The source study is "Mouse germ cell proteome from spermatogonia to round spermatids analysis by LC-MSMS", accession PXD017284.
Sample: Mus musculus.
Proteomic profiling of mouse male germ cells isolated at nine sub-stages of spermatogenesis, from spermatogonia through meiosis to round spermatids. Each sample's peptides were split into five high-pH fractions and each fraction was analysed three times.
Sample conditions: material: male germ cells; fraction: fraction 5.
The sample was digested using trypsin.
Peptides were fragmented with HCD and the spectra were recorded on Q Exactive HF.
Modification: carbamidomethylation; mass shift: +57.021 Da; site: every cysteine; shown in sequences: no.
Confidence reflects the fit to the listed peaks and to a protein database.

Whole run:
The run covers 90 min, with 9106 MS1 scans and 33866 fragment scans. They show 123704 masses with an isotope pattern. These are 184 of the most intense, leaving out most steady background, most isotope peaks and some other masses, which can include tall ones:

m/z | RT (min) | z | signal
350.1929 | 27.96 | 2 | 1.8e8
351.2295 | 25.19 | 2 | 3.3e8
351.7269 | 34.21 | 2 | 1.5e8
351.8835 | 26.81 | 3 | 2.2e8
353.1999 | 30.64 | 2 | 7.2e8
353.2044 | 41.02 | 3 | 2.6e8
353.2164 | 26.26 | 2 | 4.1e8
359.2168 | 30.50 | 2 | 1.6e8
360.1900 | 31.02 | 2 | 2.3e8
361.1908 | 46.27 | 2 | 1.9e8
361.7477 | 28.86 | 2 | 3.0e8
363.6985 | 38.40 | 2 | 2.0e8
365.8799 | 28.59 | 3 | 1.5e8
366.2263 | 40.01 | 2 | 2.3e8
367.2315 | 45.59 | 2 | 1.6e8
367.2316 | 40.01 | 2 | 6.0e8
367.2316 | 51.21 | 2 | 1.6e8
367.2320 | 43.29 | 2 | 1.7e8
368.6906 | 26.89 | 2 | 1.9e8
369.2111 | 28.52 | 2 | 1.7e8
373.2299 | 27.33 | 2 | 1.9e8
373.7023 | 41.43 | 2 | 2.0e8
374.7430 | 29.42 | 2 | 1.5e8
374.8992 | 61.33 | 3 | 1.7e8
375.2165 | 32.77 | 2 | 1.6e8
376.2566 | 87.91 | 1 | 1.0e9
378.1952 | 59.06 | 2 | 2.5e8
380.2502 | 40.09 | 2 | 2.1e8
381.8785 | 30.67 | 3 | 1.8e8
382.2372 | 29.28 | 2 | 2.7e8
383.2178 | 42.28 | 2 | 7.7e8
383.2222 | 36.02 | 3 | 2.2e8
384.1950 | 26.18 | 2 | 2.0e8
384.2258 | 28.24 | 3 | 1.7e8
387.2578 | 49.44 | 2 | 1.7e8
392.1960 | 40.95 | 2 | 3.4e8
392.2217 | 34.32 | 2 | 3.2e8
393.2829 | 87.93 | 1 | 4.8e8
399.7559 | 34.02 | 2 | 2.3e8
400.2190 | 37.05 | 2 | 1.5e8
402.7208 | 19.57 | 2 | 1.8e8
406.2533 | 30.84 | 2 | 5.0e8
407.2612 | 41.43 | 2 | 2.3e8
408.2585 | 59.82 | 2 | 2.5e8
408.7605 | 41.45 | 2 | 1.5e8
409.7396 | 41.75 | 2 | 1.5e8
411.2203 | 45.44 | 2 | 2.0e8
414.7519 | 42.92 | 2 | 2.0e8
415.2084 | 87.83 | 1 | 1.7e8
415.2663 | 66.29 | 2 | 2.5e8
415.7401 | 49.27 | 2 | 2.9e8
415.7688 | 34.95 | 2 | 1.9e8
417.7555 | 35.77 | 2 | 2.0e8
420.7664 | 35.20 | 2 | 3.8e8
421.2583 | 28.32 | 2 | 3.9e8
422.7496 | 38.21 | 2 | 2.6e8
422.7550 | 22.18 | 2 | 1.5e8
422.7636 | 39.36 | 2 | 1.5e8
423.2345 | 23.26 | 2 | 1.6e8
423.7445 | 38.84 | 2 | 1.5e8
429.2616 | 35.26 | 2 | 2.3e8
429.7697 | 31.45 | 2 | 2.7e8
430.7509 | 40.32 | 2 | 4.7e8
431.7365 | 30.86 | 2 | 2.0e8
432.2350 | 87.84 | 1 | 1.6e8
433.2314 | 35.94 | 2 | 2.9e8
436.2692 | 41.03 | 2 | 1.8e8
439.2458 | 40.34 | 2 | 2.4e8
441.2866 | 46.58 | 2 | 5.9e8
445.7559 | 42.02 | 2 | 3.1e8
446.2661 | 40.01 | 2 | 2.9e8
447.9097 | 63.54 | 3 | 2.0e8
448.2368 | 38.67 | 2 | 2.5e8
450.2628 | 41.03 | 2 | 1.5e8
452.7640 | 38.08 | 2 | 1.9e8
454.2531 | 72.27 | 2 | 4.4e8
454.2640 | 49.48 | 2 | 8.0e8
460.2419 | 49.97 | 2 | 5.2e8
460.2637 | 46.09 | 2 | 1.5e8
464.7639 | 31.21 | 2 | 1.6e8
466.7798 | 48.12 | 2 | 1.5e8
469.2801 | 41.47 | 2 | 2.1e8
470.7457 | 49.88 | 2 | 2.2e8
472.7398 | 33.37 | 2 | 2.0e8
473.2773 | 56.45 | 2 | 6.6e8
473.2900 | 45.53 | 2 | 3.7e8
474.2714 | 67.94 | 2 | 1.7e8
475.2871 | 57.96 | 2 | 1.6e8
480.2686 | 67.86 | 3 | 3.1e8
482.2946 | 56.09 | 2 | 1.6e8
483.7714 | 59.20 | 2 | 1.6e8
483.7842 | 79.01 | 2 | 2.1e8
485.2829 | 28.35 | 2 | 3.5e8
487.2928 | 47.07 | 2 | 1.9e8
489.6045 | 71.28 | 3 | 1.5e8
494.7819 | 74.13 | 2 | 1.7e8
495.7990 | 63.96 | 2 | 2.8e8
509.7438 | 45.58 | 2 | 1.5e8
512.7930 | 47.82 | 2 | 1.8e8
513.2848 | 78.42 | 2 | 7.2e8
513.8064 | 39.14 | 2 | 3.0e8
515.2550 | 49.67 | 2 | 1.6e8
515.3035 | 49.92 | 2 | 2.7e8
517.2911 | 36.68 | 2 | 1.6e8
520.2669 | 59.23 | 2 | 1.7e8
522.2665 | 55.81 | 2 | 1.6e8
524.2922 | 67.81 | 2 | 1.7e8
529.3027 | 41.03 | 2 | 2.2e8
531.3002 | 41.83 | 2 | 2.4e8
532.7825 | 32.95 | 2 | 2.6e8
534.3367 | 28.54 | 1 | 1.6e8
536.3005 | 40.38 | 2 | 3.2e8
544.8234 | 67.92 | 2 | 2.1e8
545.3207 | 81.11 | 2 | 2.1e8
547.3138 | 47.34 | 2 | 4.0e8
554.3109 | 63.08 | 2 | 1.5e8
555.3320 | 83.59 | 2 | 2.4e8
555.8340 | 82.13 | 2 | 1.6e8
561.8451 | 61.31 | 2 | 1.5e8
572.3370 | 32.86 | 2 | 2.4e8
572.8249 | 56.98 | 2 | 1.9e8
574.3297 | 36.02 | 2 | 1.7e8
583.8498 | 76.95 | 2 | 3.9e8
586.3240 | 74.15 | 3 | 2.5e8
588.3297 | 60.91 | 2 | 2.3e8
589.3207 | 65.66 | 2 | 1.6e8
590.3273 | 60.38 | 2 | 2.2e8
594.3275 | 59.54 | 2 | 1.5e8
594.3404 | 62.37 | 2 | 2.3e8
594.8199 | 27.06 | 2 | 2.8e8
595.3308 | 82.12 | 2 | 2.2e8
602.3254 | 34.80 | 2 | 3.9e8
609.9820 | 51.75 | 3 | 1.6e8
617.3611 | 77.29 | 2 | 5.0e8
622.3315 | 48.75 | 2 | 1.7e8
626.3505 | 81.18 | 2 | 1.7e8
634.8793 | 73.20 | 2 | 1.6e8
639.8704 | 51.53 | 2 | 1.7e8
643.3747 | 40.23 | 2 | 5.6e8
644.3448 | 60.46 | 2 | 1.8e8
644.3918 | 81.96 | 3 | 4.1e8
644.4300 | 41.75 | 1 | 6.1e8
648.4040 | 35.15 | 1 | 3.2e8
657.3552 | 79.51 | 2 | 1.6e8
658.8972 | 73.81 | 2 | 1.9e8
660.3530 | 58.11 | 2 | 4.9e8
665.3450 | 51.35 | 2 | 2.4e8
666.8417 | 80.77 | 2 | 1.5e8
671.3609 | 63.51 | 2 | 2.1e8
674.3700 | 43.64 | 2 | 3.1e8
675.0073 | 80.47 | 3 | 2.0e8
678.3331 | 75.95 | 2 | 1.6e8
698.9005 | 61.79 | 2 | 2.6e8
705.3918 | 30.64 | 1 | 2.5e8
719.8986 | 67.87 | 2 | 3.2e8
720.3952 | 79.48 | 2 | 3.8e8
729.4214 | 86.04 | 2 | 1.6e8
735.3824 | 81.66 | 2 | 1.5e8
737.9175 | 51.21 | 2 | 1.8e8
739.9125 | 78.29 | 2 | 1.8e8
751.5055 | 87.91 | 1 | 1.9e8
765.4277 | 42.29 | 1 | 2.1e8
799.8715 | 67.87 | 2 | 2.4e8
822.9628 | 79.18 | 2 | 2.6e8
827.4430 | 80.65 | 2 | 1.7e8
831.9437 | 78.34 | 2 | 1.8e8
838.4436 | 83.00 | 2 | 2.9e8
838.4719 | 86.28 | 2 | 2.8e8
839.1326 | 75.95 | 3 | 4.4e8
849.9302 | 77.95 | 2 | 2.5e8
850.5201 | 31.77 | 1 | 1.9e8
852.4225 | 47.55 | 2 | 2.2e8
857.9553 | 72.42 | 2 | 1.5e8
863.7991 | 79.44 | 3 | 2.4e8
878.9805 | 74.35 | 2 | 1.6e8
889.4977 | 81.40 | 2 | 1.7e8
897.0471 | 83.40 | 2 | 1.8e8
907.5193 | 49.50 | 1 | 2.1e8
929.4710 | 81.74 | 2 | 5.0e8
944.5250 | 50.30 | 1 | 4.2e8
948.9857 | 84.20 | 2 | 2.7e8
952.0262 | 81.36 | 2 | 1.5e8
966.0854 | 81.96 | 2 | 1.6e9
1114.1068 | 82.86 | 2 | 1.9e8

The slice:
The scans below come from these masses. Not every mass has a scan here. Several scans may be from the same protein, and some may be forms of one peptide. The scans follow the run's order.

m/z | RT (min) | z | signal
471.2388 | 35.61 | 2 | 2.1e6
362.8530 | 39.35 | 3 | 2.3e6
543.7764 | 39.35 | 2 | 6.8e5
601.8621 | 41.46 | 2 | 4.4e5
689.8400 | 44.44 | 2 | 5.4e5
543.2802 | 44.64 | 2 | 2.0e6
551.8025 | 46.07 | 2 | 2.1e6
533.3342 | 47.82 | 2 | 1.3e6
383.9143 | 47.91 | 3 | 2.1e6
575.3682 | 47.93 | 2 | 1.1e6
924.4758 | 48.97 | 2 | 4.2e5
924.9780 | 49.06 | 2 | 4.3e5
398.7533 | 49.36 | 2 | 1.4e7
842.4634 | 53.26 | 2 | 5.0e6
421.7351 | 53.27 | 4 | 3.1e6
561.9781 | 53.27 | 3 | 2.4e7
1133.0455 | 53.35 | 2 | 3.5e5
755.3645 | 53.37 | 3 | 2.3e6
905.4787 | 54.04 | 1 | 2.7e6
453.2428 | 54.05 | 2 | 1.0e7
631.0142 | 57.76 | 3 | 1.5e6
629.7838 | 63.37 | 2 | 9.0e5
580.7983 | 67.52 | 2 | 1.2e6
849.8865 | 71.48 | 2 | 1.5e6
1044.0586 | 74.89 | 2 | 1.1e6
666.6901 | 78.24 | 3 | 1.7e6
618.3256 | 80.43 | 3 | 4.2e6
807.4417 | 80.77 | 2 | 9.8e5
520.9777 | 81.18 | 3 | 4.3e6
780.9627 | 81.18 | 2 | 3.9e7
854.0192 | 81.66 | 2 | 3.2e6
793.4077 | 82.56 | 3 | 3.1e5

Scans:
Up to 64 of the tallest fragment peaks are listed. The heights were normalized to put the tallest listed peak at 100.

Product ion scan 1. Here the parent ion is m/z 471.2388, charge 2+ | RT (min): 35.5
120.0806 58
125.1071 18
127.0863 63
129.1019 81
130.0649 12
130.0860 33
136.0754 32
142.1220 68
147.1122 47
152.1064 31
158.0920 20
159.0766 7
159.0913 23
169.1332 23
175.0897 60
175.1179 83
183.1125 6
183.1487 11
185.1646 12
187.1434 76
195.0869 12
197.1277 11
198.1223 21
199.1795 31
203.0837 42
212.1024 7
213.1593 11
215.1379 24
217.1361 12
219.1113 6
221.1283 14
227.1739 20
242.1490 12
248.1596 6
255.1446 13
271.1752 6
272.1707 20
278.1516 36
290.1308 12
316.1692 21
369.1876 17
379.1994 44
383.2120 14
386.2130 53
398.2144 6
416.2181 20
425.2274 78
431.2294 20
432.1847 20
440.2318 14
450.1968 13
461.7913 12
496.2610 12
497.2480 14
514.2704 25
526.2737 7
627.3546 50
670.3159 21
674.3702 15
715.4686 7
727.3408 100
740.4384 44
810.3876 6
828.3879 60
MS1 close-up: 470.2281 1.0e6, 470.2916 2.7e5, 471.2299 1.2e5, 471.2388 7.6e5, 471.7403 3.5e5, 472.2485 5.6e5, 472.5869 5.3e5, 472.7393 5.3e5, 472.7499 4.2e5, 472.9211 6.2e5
Proposed peptide: LTGGSFTMK
Probability correct: 0.99
From: PH-interacting protein (Phip, Q8VDD9)
Peaks accounted for:
120.0806: imm. F
129.1019: y1-H2O
130.0860: y1-NH3
147.1122: y1
187.1434: a2
197.1277: b2-H2O
215.1379: b2
278.1516: y2
379.1994: y3
670.3159: y6
727.3408: y7
828.3879: y8

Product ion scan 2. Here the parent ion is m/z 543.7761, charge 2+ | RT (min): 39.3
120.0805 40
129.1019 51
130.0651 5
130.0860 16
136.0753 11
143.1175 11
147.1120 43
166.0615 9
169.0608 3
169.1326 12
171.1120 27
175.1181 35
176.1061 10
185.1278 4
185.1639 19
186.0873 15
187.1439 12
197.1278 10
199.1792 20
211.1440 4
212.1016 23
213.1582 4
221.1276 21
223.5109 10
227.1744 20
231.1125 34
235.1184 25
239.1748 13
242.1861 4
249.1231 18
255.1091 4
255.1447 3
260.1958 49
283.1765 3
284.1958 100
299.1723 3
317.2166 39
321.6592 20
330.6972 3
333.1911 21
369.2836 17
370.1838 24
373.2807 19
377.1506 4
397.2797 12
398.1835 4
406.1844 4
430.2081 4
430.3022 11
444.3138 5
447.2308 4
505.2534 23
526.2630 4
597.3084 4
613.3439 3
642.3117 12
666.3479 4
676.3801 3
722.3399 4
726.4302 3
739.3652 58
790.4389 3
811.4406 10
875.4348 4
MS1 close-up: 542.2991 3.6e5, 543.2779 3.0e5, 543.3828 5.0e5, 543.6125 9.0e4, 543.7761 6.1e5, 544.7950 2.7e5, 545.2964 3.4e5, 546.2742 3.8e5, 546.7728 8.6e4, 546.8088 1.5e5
Proposed peptide: FTVPHVCAR
Probability correct: 0.99
From: Protein transport protein Sec16A (Sec16a, E9QAT4)
Peaks accounted for:
120.0805: imm. F
175.1181: y1
221.1276: a2
231.1125: b2-H2O
249.1231: b2
321.6592: y5++
370.1838: y6++
406.1844: y3
505.2534: y4
642.3117: y5
722.3399: y6-NH3
739.3652: y6

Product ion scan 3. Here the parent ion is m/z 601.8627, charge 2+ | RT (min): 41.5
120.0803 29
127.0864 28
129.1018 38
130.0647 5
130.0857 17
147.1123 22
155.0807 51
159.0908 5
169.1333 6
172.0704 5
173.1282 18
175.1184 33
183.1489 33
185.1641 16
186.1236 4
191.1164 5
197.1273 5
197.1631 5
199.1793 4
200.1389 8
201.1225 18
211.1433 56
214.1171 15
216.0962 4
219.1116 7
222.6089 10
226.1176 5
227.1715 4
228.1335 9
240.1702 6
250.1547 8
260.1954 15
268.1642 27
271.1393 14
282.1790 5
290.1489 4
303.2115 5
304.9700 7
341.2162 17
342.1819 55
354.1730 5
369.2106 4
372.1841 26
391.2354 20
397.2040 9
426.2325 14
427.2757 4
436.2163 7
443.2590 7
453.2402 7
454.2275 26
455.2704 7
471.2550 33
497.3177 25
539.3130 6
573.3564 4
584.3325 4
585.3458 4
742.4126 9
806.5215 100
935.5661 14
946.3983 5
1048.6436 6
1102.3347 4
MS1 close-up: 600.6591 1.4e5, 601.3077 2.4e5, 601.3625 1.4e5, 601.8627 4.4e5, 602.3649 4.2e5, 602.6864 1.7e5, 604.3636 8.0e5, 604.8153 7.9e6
Proposed peptide: GPLEPVLPKPR
Probability correct: 0.99
From: RanBP-type and C3HC4-type zinc finger-containing protein 1 (Rbck1, Q9WUB0)
Peaks accounted for:
127.0864: a2
155.0807: b2
175.1184: y1
240.1702: a3
250.1547: b3-H2O
268.1642: b3
369.2106: a4
397.2040: b4
497.3177: y4
573.3564: y10++
806.5215: y7
935.5661: y8
1048.6436: y9

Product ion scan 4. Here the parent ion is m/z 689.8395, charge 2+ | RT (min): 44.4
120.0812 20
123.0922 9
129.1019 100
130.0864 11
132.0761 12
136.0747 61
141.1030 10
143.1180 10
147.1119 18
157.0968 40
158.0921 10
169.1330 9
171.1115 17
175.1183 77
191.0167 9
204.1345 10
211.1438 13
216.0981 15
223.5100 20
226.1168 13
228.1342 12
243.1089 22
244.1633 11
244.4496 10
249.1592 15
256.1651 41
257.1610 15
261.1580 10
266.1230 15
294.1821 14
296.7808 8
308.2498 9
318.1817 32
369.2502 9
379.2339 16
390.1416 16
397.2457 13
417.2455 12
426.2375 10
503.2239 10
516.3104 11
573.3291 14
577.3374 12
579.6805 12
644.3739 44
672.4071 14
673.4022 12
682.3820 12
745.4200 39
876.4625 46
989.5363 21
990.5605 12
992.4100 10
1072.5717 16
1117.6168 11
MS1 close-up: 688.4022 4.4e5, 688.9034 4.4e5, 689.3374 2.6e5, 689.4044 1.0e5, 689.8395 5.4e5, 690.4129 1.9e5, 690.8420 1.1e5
Proposed peptide: NQM(ox)LMTPTLASR
Probability correct: 0.99
From: Inner centromere protein (Incenp, Q9WU62)
Peaks accounted for:
158.0921: y1-NH3
175.1183: y1
243.1089: b2
390.1416: b3
503.2239: b4
644.3739: y6
745.4200: y7
876.4625: y8
989.5363: y9

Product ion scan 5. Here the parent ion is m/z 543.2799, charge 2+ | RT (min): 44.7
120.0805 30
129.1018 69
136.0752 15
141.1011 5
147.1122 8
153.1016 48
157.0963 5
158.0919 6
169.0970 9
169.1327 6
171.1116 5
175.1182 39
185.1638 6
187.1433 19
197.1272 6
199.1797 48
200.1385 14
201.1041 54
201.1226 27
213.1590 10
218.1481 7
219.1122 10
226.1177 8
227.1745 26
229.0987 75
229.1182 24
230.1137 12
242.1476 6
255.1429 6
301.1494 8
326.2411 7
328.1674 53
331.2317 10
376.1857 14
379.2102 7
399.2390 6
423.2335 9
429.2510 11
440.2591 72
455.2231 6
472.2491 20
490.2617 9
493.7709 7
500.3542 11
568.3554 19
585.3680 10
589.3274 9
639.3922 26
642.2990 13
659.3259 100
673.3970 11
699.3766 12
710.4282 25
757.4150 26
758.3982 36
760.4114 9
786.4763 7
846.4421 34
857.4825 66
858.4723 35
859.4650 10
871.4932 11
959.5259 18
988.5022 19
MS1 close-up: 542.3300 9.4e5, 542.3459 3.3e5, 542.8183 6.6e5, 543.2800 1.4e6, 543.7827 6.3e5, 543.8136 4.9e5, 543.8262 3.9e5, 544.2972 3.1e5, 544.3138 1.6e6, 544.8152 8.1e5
Proposed peptide: PMVVPLCNR
Probability correct: 0.98
From: Valine--tRNA ligase (Vars1, Q9Z1Q9)
Peaks accounted for:
158.0919: y1-NH3
175.1182: y1
201.1041: a2
229.0987: b2
328.1674: b3
642.2990: y5-NH3
659.3259: y5
758.3982: y6
988.5022: y8

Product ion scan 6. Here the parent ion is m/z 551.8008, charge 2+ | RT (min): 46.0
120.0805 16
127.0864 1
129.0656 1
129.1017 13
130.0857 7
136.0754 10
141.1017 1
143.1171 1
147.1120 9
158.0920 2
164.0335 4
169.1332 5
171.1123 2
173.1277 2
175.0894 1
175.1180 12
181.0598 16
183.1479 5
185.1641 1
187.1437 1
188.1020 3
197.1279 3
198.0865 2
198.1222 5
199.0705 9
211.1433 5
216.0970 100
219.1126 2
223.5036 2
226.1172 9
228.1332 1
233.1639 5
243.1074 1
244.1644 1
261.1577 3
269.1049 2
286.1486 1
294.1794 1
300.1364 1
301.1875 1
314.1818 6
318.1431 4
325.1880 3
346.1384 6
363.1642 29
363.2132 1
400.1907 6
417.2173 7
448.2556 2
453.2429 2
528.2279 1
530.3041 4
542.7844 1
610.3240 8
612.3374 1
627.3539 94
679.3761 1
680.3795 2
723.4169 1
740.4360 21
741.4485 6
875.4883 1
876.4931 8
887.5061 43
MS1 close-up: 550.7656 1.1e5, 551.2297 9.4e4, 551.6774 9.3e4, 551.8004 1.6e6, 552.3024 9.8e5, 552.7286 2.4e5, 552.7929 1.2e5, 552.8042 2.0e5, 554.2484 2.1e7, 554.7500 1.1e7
Proposed peptide: SQFLPINQR
Probability correct: 0.99
From: Uncharacterized protein FLJ45252 homolog (Q6PIU9)
Peaks accounted for:
120.0805: imm. F
158.0920: y1-NH3
175.1180: y1
183.1479: int LP-CO
188.1020: a2
198.0865: b2-H2O
199.0705: b2-NH3
211.1433: int LP
216.0970: b2
228.1332: int IN
233.1639: int FL-CO
243.1074: int NQ
261.1577: int FL
286.1486: y2-NH3
314.1818: y5++
325.1880: int PIN
346.1384: b3-NH3
363.1642: b3
400.1907: y3-NH3
417.2173: y3
453.2429: int PINQ
530.3041: y4
610.3240: y5-NH3
627.3539: y5
723.4169: y6-NH3
740.4360: y6
887.5061: y7

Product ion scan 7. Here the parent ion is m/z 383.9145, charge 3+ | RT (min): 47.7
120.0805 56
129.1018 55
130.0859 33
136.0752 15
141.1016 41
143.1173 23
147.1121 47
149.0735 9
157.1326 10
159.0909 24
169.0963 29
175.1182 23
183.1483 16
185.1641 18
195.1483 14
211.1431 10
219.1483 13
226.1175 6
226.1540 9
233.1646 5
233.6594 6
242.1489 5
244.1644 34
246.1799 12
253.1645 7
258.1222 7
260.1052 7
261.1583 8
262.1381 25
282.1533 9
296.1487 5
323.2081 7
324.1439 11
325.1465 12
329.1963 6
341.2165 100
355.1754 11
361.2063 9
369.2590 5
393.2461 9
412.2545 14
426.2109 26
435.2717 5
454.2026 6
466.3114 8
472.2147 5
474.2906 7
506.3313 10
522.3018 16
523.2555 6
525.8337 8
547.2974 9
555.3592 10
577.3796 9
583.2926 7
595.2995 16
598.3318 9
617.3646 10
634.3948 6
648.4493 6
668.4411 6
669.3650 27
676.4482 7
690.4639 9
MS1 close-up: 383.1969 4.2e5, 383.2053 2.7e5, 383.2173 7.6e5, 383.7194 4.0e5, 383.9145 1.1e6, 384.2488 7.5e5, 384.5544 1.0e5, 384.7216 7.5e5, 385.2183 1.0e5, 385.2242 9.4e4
Proposed peptide: VIRPPLLVDK
Probability correct: 0.99
From: Pleckstrin homology domain-containing family G member 5 (Plekhg5, Q66T02)
Peaks accounted for:
129.1018: y1-H2O
130.0859: y1-NH3
147.1121: y1
185.1641: a2
195.1483: b2-H2O
233.6594: b4++
262.1381: y2
361.2063: y3
369.2590: b3
466.3114: b4
474.2906: y4
525.8337: y9++
648.4493: a6
676.4482: b6

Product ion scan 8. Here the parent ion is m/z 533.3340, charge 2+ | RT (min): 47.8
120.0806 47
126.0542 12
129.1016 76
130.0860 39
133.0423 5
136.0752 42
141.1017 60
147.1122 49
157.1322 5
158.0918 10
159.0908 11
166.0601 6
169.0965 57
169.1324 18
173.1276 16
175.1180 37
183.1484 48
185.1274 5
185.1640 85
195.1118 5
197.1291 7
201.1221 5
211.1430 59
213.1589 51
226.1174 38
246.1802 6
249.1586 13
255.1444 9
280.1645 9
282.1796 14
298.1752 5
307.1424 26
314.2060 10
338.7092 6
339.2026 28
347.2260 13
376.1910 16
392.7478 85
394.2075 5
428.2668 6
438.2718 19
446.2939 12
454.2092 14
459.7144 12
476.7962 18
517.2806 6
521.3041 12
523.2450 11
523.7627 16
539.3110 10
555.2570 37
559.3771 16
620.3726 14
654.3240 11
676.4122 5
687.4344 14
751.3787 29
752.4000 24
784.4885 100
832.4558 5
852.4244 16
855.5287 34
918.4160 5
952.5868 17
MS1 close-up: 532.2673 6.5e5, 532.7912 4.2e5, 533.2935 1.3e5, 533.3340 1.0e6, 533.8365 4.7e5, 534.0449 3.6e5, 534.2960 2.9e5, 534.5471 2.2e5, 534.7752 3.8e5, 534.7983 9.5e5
Proposed peptide: LPAPQIVTVK
Probability correct: 0.99
From: Transcription initiation factor TFIID subunit 4B (Taf4b, G5E8Z2)
Peaks accounted for:
129.1016: y1-H2O
130.0860: y1-NH3
147.1122: y1
183.1484: a2
211.1430: b2
246.1802: y2
282.1796: b3
314.2060: int IVT
339.2026: int PQI
347.2260: y3
392.7478: y7++
394.2075: int PAPQ
428.2668: y8++
438.2718: int PQIV
446.2939: y4
476.7962: y9++
559.3771: y5
620.3726: b6
687.4344: y6
784.4885: y7
855.5287: y8

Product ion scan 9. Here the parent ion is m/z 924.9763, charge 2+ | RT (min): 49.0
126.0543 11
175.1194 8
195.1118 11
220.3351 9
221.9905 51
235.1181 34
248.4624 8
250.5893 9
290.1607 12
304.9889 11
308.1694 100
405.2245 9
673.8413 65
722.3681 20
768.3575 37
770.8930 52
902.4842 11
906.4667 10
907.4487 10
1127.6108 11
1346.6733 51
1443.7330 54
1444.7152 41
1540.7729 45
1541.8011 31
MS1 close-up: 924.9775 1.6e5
Proposed peptide: LGHPPPPGASGVYQAFPR isolated at M+1
Probability correct: 0.60
From: Protein transport protein Sec16A (Sec16a, E9QAT4), if the peptide is right
Peaks accounted for:
175.1194: y1
195.1118: int PP
235.1181: int HP
290.1607: b3-H2O
308.1694: b3
405.2245: b4
673.8413: y13++
722.3681: y14++
770.8930: y15++
1346.6733: y13
1443.7330: y14
1540.7729: y15

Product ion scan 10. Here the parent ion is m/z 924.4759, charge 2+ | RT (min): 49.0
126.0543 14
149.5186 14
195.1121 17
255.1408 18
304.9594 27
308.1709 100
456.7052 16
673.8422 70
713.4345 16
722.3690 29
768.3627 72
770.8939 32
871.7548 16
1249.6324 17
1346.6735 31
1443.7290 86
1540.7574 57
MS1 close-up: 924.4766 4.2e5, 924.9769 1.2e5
Proposed peptide: LGHPPPPGASGVYQAFPR
Probability correct: 0.60
From: Protein transport protein Sec16A (Sec16a, E9QAT4), if the peptide is right
Peaks accounted for:
195.1121: int PP
255.1408: y2-NH3
308.1709: b3
673.8422: y13++
722.3690: y14++
770.8939: y15++
1249.6324: y12
1346.6735: y13
1443.7290: y14

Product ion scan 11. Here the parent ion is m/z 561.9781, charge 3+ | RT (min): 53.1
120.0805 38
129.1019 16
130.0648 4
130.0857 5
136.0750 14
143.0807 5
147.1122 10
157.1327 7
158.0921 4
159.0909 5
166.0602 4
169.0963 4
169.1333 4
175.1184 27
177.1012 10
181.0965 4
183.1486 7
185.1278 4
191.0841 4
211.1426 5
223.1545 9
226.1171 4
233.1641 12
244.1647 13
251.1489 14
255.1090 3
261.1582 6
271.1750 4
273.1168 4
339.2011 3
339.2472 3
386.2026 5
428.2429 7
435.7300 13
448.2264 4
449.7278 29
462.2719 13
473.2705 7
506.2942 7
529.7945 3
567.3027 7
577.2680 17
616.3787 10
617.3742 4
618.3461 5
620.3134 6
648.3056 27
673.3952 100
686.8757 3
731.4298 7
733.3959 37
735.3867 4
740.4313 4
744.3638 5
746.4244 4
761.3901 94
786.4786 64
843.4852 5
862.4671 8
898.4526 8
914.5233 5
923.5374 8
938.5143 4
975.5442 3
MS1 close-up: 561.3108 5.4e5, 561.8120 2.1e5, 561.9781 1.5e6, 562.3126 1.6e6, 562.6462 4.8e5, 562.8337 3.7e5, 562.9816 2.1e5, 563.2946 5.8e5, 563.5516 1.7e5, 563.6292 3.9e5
Proposed peptide: RYQEALHLGSQLLR
Probability correct: 0.99
From: 26S proteasome non-ATPase regulatory subunit 11 (Psmd11, Q8BG32)
Peaks accounted for:
136.0750: imm. Y
157.1327: int AL-CO
158.0921: y1-NH3
175.1184: y1
185.1278: int AL
223.1545: int LH-CO
251.1489: int LH
255.1090: int GSQ-H2O
271.1750: y2-NH3
273.1168: int GSQ
386.2026: int LGSQ
448.2264: b3
449.7278: b7++
462.2719: y8++
577.2680: b4
616.3787: y5
620.3134: a5
648.3056: b5
673.3952: y6
733.3959: a6
744.3638: b6-NH3
761.3901: b6
786.4786: y7
898.4526: b7
923.5374: y8

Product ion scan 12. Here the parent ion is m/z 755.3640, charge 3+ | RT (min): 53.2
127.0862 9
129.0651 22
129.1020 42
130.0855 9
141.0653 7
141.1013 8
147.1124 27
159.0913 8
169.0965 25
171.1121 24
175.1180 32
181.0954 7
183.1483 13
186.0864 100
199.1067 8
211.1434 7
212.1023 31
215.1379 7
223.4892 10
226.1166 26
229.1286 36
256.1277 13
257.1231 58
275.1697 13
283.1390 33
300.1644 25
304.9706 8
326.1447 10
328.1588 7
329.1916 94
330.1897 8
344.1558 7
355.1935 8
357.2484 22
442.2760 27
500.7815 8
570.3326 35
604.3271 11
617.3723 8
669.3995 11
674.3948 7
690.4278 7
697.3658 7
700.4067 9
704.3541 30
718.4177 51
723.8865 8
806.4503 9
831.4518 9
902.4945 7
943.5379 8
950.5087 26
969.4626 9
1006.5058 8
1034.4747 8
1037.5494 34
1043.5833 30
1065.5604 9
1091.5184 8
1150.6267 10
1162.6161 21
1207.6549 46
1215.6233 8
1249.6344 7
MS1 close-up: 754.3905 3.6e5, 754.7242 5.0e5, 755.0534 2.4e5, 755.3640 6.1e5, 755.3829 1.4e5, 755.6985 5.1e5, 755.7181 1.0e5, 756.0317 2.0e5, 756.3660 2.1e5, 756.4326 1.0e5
Proposed peptide: AGGAASGGGGNNWGLSGSHVQLPGR
Probability correct: 0.99
From: Ribose-5-phosphate isomerase (Rpia, P47968)
Peaks accounted for:
129.0651: b2
159.0913: imm. W
171.1121: int GL
175.1180: y1
183.1483: int LP-CO
186.0864: b3
211.1434: int LP
229.1286: a4
257.1231: b4
300.1644: a5
328.1588: b5
329.1916: y3
442.2760: y4
570.3326: y5
604.3271: y12++
669.3995: y6
697.3658: y13++
950.5087: y9
1037.5494: y10
1150.6267: y11
1207.6549: y12

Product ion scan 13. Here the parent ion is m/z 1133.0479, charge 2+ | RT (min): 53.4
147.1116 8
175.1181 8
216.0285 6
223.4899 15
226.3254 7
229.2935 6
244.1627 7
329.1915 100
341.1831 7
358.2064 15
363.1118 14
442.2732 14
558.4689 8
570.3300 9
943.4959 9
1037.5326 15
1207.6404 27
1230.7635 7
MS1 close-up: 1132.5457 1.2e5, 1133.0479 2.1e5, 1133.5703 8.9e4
Proposed peptide: AGGAASGGGGNNWGLSGSHVQLPGR isolated at M+1
Probability correct: 0.90
From: Ribose-5-phosphate isomerase (Rpia, P47968)
Peaks accounted for:
175.1181: y1
329.1915: y3
442.2732: y4
570.3300: y5
1037.5326: y10
1207.6404: y12

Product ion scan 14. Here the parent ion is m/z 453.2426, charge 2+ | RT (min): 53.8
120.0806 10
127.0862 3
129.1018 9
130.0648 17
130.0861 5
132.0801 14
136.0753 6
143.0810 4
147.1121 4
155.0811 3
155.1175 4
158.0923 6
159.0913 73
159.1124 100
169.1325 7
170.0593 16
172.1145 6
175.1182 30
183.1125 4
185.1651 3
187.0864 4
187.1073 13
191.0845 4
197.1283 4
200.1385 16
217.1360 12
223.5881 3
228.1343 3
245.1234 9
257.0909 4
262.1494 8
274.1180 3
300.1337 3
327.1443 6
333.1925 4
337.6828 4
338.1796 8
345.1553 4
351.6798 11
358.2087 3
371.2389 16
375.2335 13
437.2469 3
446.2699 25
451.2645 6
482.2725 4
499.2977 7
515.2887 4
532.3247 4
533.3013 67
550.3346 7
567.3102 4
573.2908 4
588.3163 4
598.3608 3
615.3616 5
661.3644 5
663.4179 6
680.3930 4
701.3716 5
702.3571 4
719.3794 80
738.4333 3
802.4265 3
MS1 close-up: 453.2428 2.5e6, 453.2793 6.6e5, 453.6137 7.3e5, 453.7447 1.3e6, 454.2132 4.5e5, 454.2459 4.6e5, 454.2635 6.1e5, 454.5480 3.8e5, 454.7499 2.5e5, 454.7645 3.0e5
Proposed peptide: SVWSALSR
Probability correct: 0.99
From: NADH dehydrogenase [ubiquinone] 1 alpha subcomplex assembly factor 2 (Ndufaf2, Q59J78)
Peaks accounted for:
158.0923: y1-NH3
159.0913: imm. W
159.1124: a2
175.1182: y1
187.1073: b2
245.1234: y2-NH3
262.1494: y2
274.1180: int WS
327.1443: int WSA-H2O
345.1553: int WSA
351.6798: y6-NH3++
358.2087: y3-NH3
375.2335: y3
446.2699: y4
515.2887: y5-H2O
533.3013: y5
701.3716: y6-H2O
702.3571: y6-NH3
719.3794: y6
Likely also present: ISHLVLPVQPVR (3+), giving b3 338.1796, y3 371.2389, b4 451.2645, y4 499.2977, b5 550.3346, y5 598.3608, b6 663.4179

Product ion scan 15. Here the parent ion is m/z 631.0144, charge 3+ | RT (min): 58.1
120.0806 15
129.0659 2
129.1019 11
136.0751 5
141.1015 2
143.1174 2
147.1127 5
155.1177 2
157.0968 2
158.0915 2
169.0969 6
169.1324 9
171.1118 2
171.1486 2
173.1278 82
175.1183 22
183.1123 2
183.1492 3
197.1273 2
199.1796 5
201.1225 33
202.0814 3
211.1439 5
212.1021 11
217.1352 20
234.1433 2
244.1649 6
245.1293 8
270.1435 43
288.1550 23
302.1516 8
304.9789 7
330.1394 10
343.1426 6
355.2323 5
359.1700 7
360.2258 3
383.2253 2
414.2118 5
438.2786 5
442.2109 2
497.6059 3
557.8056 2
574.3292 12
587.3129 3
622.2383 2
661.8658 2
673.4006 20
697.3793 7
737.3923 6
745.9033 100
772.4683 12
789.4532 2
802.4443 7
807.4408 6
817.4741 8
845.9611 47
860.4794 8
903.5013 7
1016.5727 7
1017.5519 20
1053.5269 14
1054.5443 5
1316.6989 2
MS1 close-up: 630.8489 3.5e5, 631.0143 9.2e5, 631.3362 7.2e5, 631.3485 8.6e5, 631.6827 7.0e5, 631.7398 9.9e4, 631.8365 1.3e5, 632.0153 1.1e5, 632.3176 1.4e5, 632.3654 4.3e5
Proposed peptide: SLSLPALRPSGAGPPVSER
Probability correct: 0.90
From: Pleckstrin homology domain-containing family G member 5 (Plekhg5, Q66T02)
Peaks accounted for:
129.0659: int GA
141.1015: int PA-CO
158.0915: y1-NH3
169.0969: int PA
169.1324: int PV-CO
173.1278: a2
175.1183: y1
183.1123: b2-H2O
183.1492: int LP-CO
197.1273: int PV
201.1225: b2
211.1439: int LP
270.1435: b3-H2O
288.1550: b3
383.2253: b4-H2O
438.2786: int PALR
587.3129: y5
661.8658: y13++
697.3793: y14++
737.3923: y15-NH3++
745.9033: y15++
802.4443: y16++
845.9611: y17++
1053.5269: y11
Likely also present: FPNMVVAQVTR (2+), giving b2 245.1293, b3 359.1700, y5 574.3292, y6 673.4006, y7 772.4683, y8 903.5013, y9 1017.5519

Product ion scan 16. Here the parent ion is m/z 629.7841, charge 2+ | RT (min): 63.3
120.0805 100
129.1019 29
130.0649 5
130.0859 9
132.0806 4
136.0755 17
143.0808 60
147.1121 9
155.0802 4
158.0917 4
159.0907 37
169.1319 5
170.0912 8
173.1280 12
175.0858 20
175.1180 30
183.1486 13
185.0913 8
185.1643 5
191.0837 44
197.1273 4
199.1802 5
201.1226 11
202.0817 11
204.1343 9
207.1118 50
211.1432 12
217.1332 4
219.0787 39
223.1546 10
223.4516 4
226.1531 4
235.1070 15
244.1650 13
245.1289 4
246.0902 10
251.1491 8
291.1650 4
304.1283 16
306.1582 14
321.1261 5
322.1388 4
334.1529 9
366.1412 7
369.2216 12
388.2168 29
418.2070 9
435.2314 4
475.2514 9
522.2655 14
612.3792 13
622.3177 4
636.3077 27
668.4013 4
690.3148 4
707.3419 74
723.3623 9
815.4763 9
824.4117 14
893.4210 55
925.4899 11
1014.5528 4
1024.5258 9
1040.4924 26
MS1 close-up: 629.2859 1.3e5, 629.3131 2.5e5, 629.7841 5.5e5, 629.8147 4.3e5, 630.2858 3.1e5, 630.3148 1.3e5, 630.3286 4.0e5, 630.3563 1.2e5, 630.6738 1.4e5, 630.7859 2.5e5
Proposed peptide: SMFWANSPYR
Probability correct: 0.99
From: Protein transport protein Sec16A (Sec16a, E9QAT4)
Peaks accounted for:
120.0805: imm. F
136.0755: imm. Y
158.0917: y1-NH3
159.0907: imm. W
175.1180: y1
185.0913: int SP
191.0837: a2
202.0817: int NS
219.0787: b2
306.1582: int FW-CO
334.1529: int FW
366.1412: b3
418.2070: y3-NH3
435.2314: y3
522.2655: y4
636.3077: y5
690.3148: y6-NH3
707.3419: y6
893.4210: y7
1040.4924: y8

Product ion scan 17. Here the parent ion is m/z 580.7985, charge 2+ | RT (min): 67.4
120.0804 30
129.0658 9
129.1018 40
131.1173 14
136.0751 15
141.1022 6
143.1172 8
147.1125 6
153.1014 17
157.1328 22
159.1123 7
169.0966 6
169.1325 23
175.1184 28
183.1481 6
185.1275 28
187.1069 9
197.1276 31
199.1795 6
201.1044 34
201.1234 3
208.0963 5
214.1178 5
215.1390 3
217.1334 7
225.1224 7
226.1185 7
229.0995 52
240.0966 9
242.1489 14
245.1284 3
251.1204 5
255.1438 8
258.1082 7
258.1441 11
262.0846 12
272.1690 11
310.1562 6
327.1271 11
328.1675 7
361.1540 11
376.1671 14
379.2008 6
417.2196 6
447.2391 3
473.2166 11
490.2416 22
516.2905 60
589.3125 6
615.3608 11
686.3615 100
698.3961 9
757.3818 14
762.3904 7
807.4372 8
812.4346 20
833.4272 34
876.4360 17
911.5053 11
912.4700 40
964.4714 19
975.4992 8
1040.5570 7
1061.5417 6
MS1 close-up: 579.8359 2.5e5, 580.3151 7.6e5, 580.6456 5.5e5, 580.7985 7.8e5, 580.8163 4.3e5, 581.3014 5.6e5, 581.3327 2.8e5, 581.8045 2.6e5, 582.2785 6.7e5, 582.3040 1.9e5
Proposed peptide: VPMFPVPMSR
Probability correct: 0.99
From: Protein transport protein Sec16A (Sec16a, E9QAT4)
Peaks accounted for:
120.0804: imm. F
169.1325: a2
175.1184: y1
197.1276: b2
310.1562: b3-H2O
328.1675: b3
376.1671: y3-NH3
417.2196: y7++
473.2166: y4-NH3
490.2416: y4
589.3125: y5
686.3615: y6
833.4272: y7
964.4714: y8

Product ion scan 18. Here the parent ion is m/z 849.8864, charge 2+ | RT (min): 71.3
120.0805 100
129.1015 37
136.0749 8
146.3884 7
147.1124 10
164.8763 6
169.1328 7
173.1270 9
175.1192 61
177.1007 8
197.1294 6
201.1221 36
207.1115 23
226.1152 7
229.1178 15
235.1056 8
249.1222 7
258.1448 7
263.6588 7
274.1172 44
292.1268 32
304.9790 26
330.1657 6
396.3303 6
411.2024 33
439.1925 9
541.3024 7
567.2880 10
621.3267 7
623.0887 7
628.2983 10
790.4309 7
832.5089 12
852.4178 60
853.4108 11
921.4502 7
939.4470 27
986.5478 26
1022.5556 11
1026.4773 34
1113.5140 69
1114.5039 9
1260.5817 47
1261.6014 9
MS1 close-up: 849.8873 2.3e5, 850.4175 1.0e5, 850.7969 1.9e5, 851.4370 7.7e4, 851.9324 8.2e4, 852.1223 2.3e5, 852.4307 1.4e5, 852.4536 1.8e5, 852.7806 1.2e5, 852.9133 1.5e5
Proposed peptide: FSGFFSSSPSTSAFSR
Probability correct: 0.99
From: Pleckstrin homology domain-containing family G member 5 (Plekhg5, Q66T02)
Peaks accounted for:
120.0805: imm. F
175.1192: y1
207.1115: a2
235.1056: b2
274.1172: b3-H2O
292.1268: b3
411.2024: a4
439.1925: b4
567.2880: y5
852.4178: y8
921.4502: y9-H2O
939.4470: y9
1026.4773: y10
1113.5140: y11
1260.5817: y12

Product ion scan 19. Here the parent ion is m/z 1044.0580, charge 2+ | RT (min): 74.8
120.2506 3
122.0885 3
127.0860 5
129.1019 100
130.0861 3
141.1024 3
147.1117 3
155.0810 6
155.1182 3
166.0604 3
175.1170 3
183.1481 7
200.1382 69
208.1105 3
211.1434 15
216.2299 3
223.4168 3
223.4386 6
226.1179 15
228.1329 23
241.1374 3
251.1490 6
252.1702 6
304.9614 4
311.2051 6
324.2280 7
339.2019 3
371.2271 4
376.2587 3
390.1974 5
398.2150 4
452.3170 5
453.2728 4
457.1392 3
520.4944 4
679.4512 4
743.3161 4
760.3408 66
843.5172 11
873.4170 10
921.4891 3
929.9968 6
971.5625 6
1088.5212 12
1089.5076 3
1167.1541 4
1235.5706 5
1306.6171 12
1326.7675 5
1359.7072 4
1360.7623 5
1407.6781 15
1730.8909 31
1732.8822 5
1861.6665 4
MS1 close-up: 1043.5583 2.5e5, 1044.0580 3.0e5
Proposed peptide: NIKPLLTAFSQLPGSENEK isolated at M+1
Probability correct: 0.99
From: THO complex subunit 1 (Thoc1, Q8R3N6)
Peaks accounted for:
127.0860: int PG-CO
129.1019: y1-H2O
130.0861: y1-NH3
147.1117: y1
155.0810: int PG
183.1481: int PL-CO
200.1382: a2
211.1434: int PL
228.1329: b2
324.2280: int PLL
339.2019: b3-NH3
390.1974: y3
452.3170: int IKPL
453.2728: b4
679.4512: b6
743.3161: y7-NH3
760.3408: y7
873.4170: y8
921.4891: y17-NH3++
929.9968: y17++
1088.5212: y10
1235.5706: y11
1306.6171: y12
1326.7675: b12
1407.6781: y13
1730.8909: y16

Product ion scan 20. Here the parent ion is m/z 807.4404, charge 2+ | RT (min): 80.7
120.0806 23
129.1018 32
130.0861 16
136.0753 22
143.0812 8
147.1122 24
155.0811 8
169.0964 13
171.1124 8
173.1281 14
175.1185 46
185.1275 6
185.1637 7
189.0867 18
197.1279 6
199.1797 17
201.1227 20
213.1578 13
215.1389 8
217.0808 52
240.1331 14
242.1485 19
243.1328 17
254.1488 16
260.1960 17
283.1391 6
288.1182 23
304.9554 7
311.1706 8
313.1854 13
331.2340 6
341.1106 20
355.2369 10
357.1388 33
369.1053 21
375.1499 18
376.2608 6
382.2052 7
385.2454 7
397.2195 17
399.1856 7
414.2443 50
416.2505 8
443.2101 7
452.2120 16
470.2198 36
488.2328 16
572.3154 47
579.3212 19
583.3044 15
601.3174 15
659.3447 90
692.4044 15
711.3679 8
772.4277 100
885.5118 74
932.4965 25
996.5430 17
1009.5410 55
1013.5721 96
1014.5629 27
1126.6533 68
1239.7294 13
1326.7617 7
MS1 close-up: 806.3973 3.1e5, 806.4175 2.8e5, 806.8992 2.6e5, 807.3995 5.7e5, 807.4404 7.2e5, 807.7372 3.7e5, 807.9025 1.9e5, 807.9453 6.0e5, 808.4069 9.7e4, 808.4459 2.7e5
Proposed peptide: SEASLLQLLSGTPAAR
Probability correct: 0.99
From: Pleckstrin homology domain-containing family G member 5 (Plekhg5, Q66T02)
Peaks accounted for:
143.0812: int AA
169.0964: int PA
173.1281: int SL-CO
175.1185: y1
189.0867: a2
201.1227: int SL
217.0808: b2
240.1331: int PAA
242.1485: int LQ
288.1182: b3
357.1388: b4-H2O
375.1499: b4
385.2454: int ASLL
397.2195: y4-NH3
414.2443: y4
470.2198: b5-H2O
488.2328: b5
572.3154: y6
583.3044: b6-H2O
601.3174: b6
659.3447: y7
711.3679: b7-H2O
772.4277: y8
885.5118: y9
996.5430: y10-NH3
1013.5721: y10
1126.6533: y11
1239.7294: y12
1326.7617: y13

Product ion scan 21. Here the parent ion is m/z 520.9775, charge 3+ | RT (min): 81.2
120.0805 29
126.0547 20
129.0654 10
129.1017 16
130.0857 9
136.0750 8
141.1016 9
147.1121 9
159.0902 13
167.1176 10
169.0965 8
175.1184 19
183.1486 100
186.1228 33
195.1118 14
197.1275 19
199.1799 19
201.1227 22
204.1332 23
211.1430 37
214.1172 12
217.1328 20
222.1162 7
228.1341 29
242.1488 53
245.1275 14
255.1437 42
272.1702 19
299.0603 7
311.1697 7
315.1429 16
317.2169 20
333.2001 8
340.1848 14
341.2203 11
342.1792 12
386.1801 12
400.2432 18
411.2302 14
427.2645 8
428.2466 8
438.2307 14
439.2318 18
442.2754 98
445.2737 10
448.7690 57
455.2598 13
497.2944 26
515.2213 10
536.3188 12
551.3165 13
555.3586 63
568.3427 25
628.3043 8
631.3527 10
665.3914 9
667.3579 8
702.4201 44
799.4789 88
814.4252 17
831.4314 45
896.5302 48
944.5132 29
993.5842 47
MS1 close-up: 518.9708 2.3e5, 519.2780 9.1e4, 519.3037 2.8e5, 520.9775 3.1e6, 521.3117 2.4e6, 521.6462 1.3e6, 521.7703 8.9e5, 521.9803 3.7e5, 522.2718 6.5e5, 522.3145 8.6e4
Proposed peptide: GALINVPPPFLGLPR
Probability correct: 0.99
From: Valine--tRNA ligase (Vars1, Q9Z1Q9)
Peaks accounted for:
120.0805: imm. F
129.0654: b2
167.1176: int PP-CO
175.1184: y1
183.1486: int LP-CO
186.1228: int NV-CO
195.1118: int PP
197.1275: int VP
211.1430: int LP
214.1172: int NV
217.1328: int PF-CO
228.1341: int IN
242.1488: b3
245.1275: int PF
255.1437: y2-NH3
272.1702: y2
311.1697: int NVP
342.1792: int PPF
400.2432: y7++
439.2318: int PPPF
442.2754: y4
448.7690: y8++
455.2598: int PPFL
497.2944: y9++
551.3165: b6-NH3
555.3586: y5
568.3427: b6
665.3914: b7
702.4201: y6
799.4789: y7
896.5302: y8
993.5842: y9

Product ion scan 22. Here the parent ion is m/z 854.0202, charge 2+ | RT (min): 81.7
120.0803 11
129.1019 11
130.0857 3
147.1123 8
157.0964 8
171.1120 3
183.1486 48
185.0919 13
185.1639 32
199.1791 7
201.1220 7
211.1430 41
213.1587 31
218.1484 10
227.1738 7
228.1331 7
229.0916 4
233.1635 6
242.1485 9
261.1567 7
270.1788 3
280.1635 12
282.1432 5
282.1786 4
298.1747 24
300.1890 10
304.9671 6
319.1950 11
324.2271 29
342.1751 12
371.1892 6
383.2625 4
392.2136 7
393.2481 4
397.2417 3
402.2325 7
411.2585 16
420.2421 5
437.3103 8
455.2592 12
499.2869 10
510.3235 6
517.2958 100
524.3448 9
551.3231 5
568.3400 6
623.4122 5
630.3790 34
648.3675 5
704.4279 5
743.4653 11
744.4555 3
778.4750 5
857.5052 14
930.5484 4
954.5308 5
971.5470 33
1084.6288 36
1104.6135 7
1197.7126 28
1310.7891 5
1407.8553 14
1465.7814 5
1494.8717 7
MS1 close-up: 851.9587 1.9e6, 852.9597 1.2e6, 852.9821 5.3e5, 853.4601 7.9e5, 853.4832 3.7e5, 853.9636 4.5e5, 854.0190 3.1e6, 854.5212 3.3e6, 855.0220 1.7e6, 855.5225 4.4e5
Proposed peptide: VLSPILLNNILPTTAK
Probability correct: 0.99
From: Inner centromere protein (Incenp, Q9WU62)
Peaks accounted for:
129.1019: y1-H2O
130.0857: y1-NH3
147.1123: y1
157.0964: int SP-CO
183.1486: int PI-CO
185.0919: int SP
185.1639: a2
199.1791: int IL-CO
201.1220: y2-NH3
211.1430: int PI
213.1587: b2
218.1484: y2
227.1738: int IL
228.1331: int LN
229.0916: int NN
280.1635: int LSP-H2O
282.1786: b3-H2O
298.1747: int LSP
300.1890: b3
319.1950: y3
324.2271: int PIL
342.1751: int LNN
371.1892: int PTTA
397.2417: b4
402.2325: y4-H2O
411.2585: int LSPI
420.2421: y4
437.3103: int PILL
455.2592: int LLNN
499.2869: y5-H2O
510.3235: b5
517.2958: y5
623.4122: b6
630.3790: y6
704.4279: y13++
743.4653: y7
857.5052: y8
954.5308: y9-NH3
971.5470: y9
1084.6288: y10
1197.7126: y11
1310.7891: y12
1407.8553: y13
1494.8717: y14

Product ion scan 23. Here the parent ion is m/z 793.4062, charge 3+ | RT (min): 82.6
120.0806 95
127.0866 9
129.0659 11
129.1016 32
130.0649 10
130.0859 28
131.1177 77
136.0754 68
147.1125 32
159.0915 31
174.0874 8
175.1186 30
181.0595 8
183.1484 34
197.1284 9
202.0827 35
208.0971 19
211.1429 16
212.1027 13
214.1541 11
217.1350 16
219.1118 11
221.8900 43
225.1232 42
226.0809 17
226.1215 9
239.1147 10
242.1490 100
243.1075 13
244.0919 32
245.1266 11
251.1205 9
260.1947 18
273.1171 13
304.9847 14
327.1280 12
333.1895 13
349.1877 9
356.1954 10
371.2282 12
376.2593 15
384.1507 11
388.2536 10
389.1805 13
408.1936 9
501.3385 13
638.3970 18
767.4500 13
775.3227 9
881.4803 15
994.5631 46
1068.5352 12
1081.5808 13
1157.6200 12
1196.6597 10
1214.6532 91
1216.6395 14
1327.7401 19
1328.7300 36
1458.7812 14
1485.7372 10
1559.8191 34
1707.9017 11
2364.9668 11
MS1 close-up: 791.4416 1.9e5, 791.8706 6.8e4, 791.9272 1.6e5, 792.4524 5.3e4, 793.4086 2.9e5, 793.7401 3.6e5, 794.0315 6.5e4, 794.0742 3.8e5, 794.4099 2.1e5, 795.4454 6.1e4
Proposed peptide: IQNSASAFTMLGYLNEHLQLK
Probability correct: 0.99
From: Superkiller complex protein 3 (Skic3, F8VPK0)
Peaks accounted for:
120.0806: imm. F
129.1016: y1-H2O
130.0859: y1-NH3
136.0754: imm. Y
147.1125: y1
174.0874: int NS-CO
202.0827: int NS
214.1541: a2
219.1118: int AF
225.1232: b2-NH3
226.0809: int NE-H2O
242.1490: b2
243.1075: int QN
244.0919: int NE
260.1947: y2
273.1171: int NSA
356.1954: b3
371.2282: y3-NH3
388.2536: y3
501.3385: y4
638.3970: y5
767.4500: y6
881.4803: y7
994.5631: y8
1157.6200: y9
1196.6597: y10-H2O
1214.6532: y10
1327.7401: y11
1458.7812: y12
1559.8191: y13

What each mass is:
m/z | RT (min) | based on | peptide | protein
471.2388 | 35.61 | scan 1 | LTGGSFTMK | Phip
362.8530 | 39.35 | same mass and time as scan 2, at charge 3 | FTVPHVCAR | Sec16a
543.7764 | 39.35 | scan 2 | FTVPHVCAR | Sec16a
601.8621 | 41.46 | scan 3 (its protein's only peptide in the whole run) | GPLEPVLPKPR | Rbck1 (rests on one peptide)
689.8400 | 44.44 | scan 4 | NQM(ox)LMTPTLASR | Incenp
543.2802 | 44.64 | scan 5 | PMVVPLCNR | Vars1
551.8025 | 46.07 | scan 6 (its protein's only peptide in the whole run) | SQFLPINQR | Uncharacterized protein FLJ45252 homolog (Q6PIU9) (rests on one peptide)
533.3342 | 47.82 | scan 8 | LPAPQIVTVK | Taf4b
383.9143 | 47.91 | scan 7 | VIRPPLLVDK | Plekhg5
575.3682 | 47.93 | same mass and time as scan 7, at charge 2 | VIRPPLLVDK | Plekhg5
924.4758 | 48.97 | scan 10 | LGHPPPPGASGVYQAFPR (uncertain) | Sec16a, if the peptide is right
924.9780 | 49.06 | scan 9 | LGHPPPPGASGVYQAFPR isolated at M+1 (uncertain) | Sec16a, if the peptide is right
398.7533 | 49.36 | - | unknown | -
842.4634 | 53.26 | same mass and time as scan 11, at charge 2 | RYQEALHLGSQLLR | Psmd11
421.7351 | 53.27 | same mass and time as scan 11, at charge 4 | RYQEALHLGSQLLR | Psmd11
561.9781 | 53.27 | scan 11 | RYQEALHLGSQLLR | Psmd11
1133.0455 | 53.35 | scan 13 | AGGAASGGGGNNWGLSGSHVQLPGR isolated at M+1 | Rpia
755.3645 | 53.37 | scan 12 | AGGAASGGGGNNWGLSGSHVQLPGR | Rpia
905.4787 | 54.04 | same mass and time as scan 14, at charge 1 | SVWSALSR | Ndufaf2
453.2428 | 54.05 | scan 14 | SVWSALSR | Ndufaf2
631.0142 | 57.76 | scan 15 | SLSLPALRPSGAGPPVSER | Plekhg5
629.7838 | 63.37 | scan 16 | SMFWANSPYR | Sec16a
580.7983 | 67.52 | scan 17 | VPMFPVPMSR | Sec16a
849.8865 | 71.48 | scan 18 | FSGFFSSSPSTSAFSR | Plekhg5
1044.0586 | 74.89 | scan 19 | NIKPLLTAFSQLPGSENEK isolated at M+1 | Thoc1
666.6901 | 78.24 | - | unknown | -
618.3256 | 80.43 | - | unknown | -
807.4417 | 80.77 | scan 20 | SEASLLQLLSGTPAAR | Plekhg5
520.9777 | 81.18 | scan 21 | GALINVPPPFLGLPR | Vars1
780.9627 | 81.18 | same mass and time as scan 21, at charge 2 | GALINVPPPFLGLPR | Vars1
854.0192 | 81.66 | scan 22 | VLSPILLNNILPTTAK | Incenp
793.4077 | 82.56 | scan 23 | IQNSASAFTMLGYLNEHLQLK | Skic3

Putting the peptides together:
- Scans 2, 16 and 17: 3 peptides of Protein transport protein Sec16A (Sec16a, E9QAT4). These scans cover residues 23-32, 1460-1468 and 1980-1989 of its 2357 residues. Scans 9 and 10 may belong here too.
- Scans 4 and 22: 2 peptides of Inner centromere protein (Incenp, Q9WU62). These scans cover residues 257-272 and 476-487 of its 880 residues.
- Scans 5 and 21: 2 peptides of Valine--tRNA ligase (Vars1, Q9Z1Q9). These scans cover residues 618-632 and 656-664 of its 1263 residues.
- Scans 7, 15, 18 and 20: 4 peptides of Pleckstrin homology domain-containing family G member 5 (Plekhg5, Q66T02). These scans cover residues 232-250, 319-334, 696-705 and 938-953 of its 1073 residues.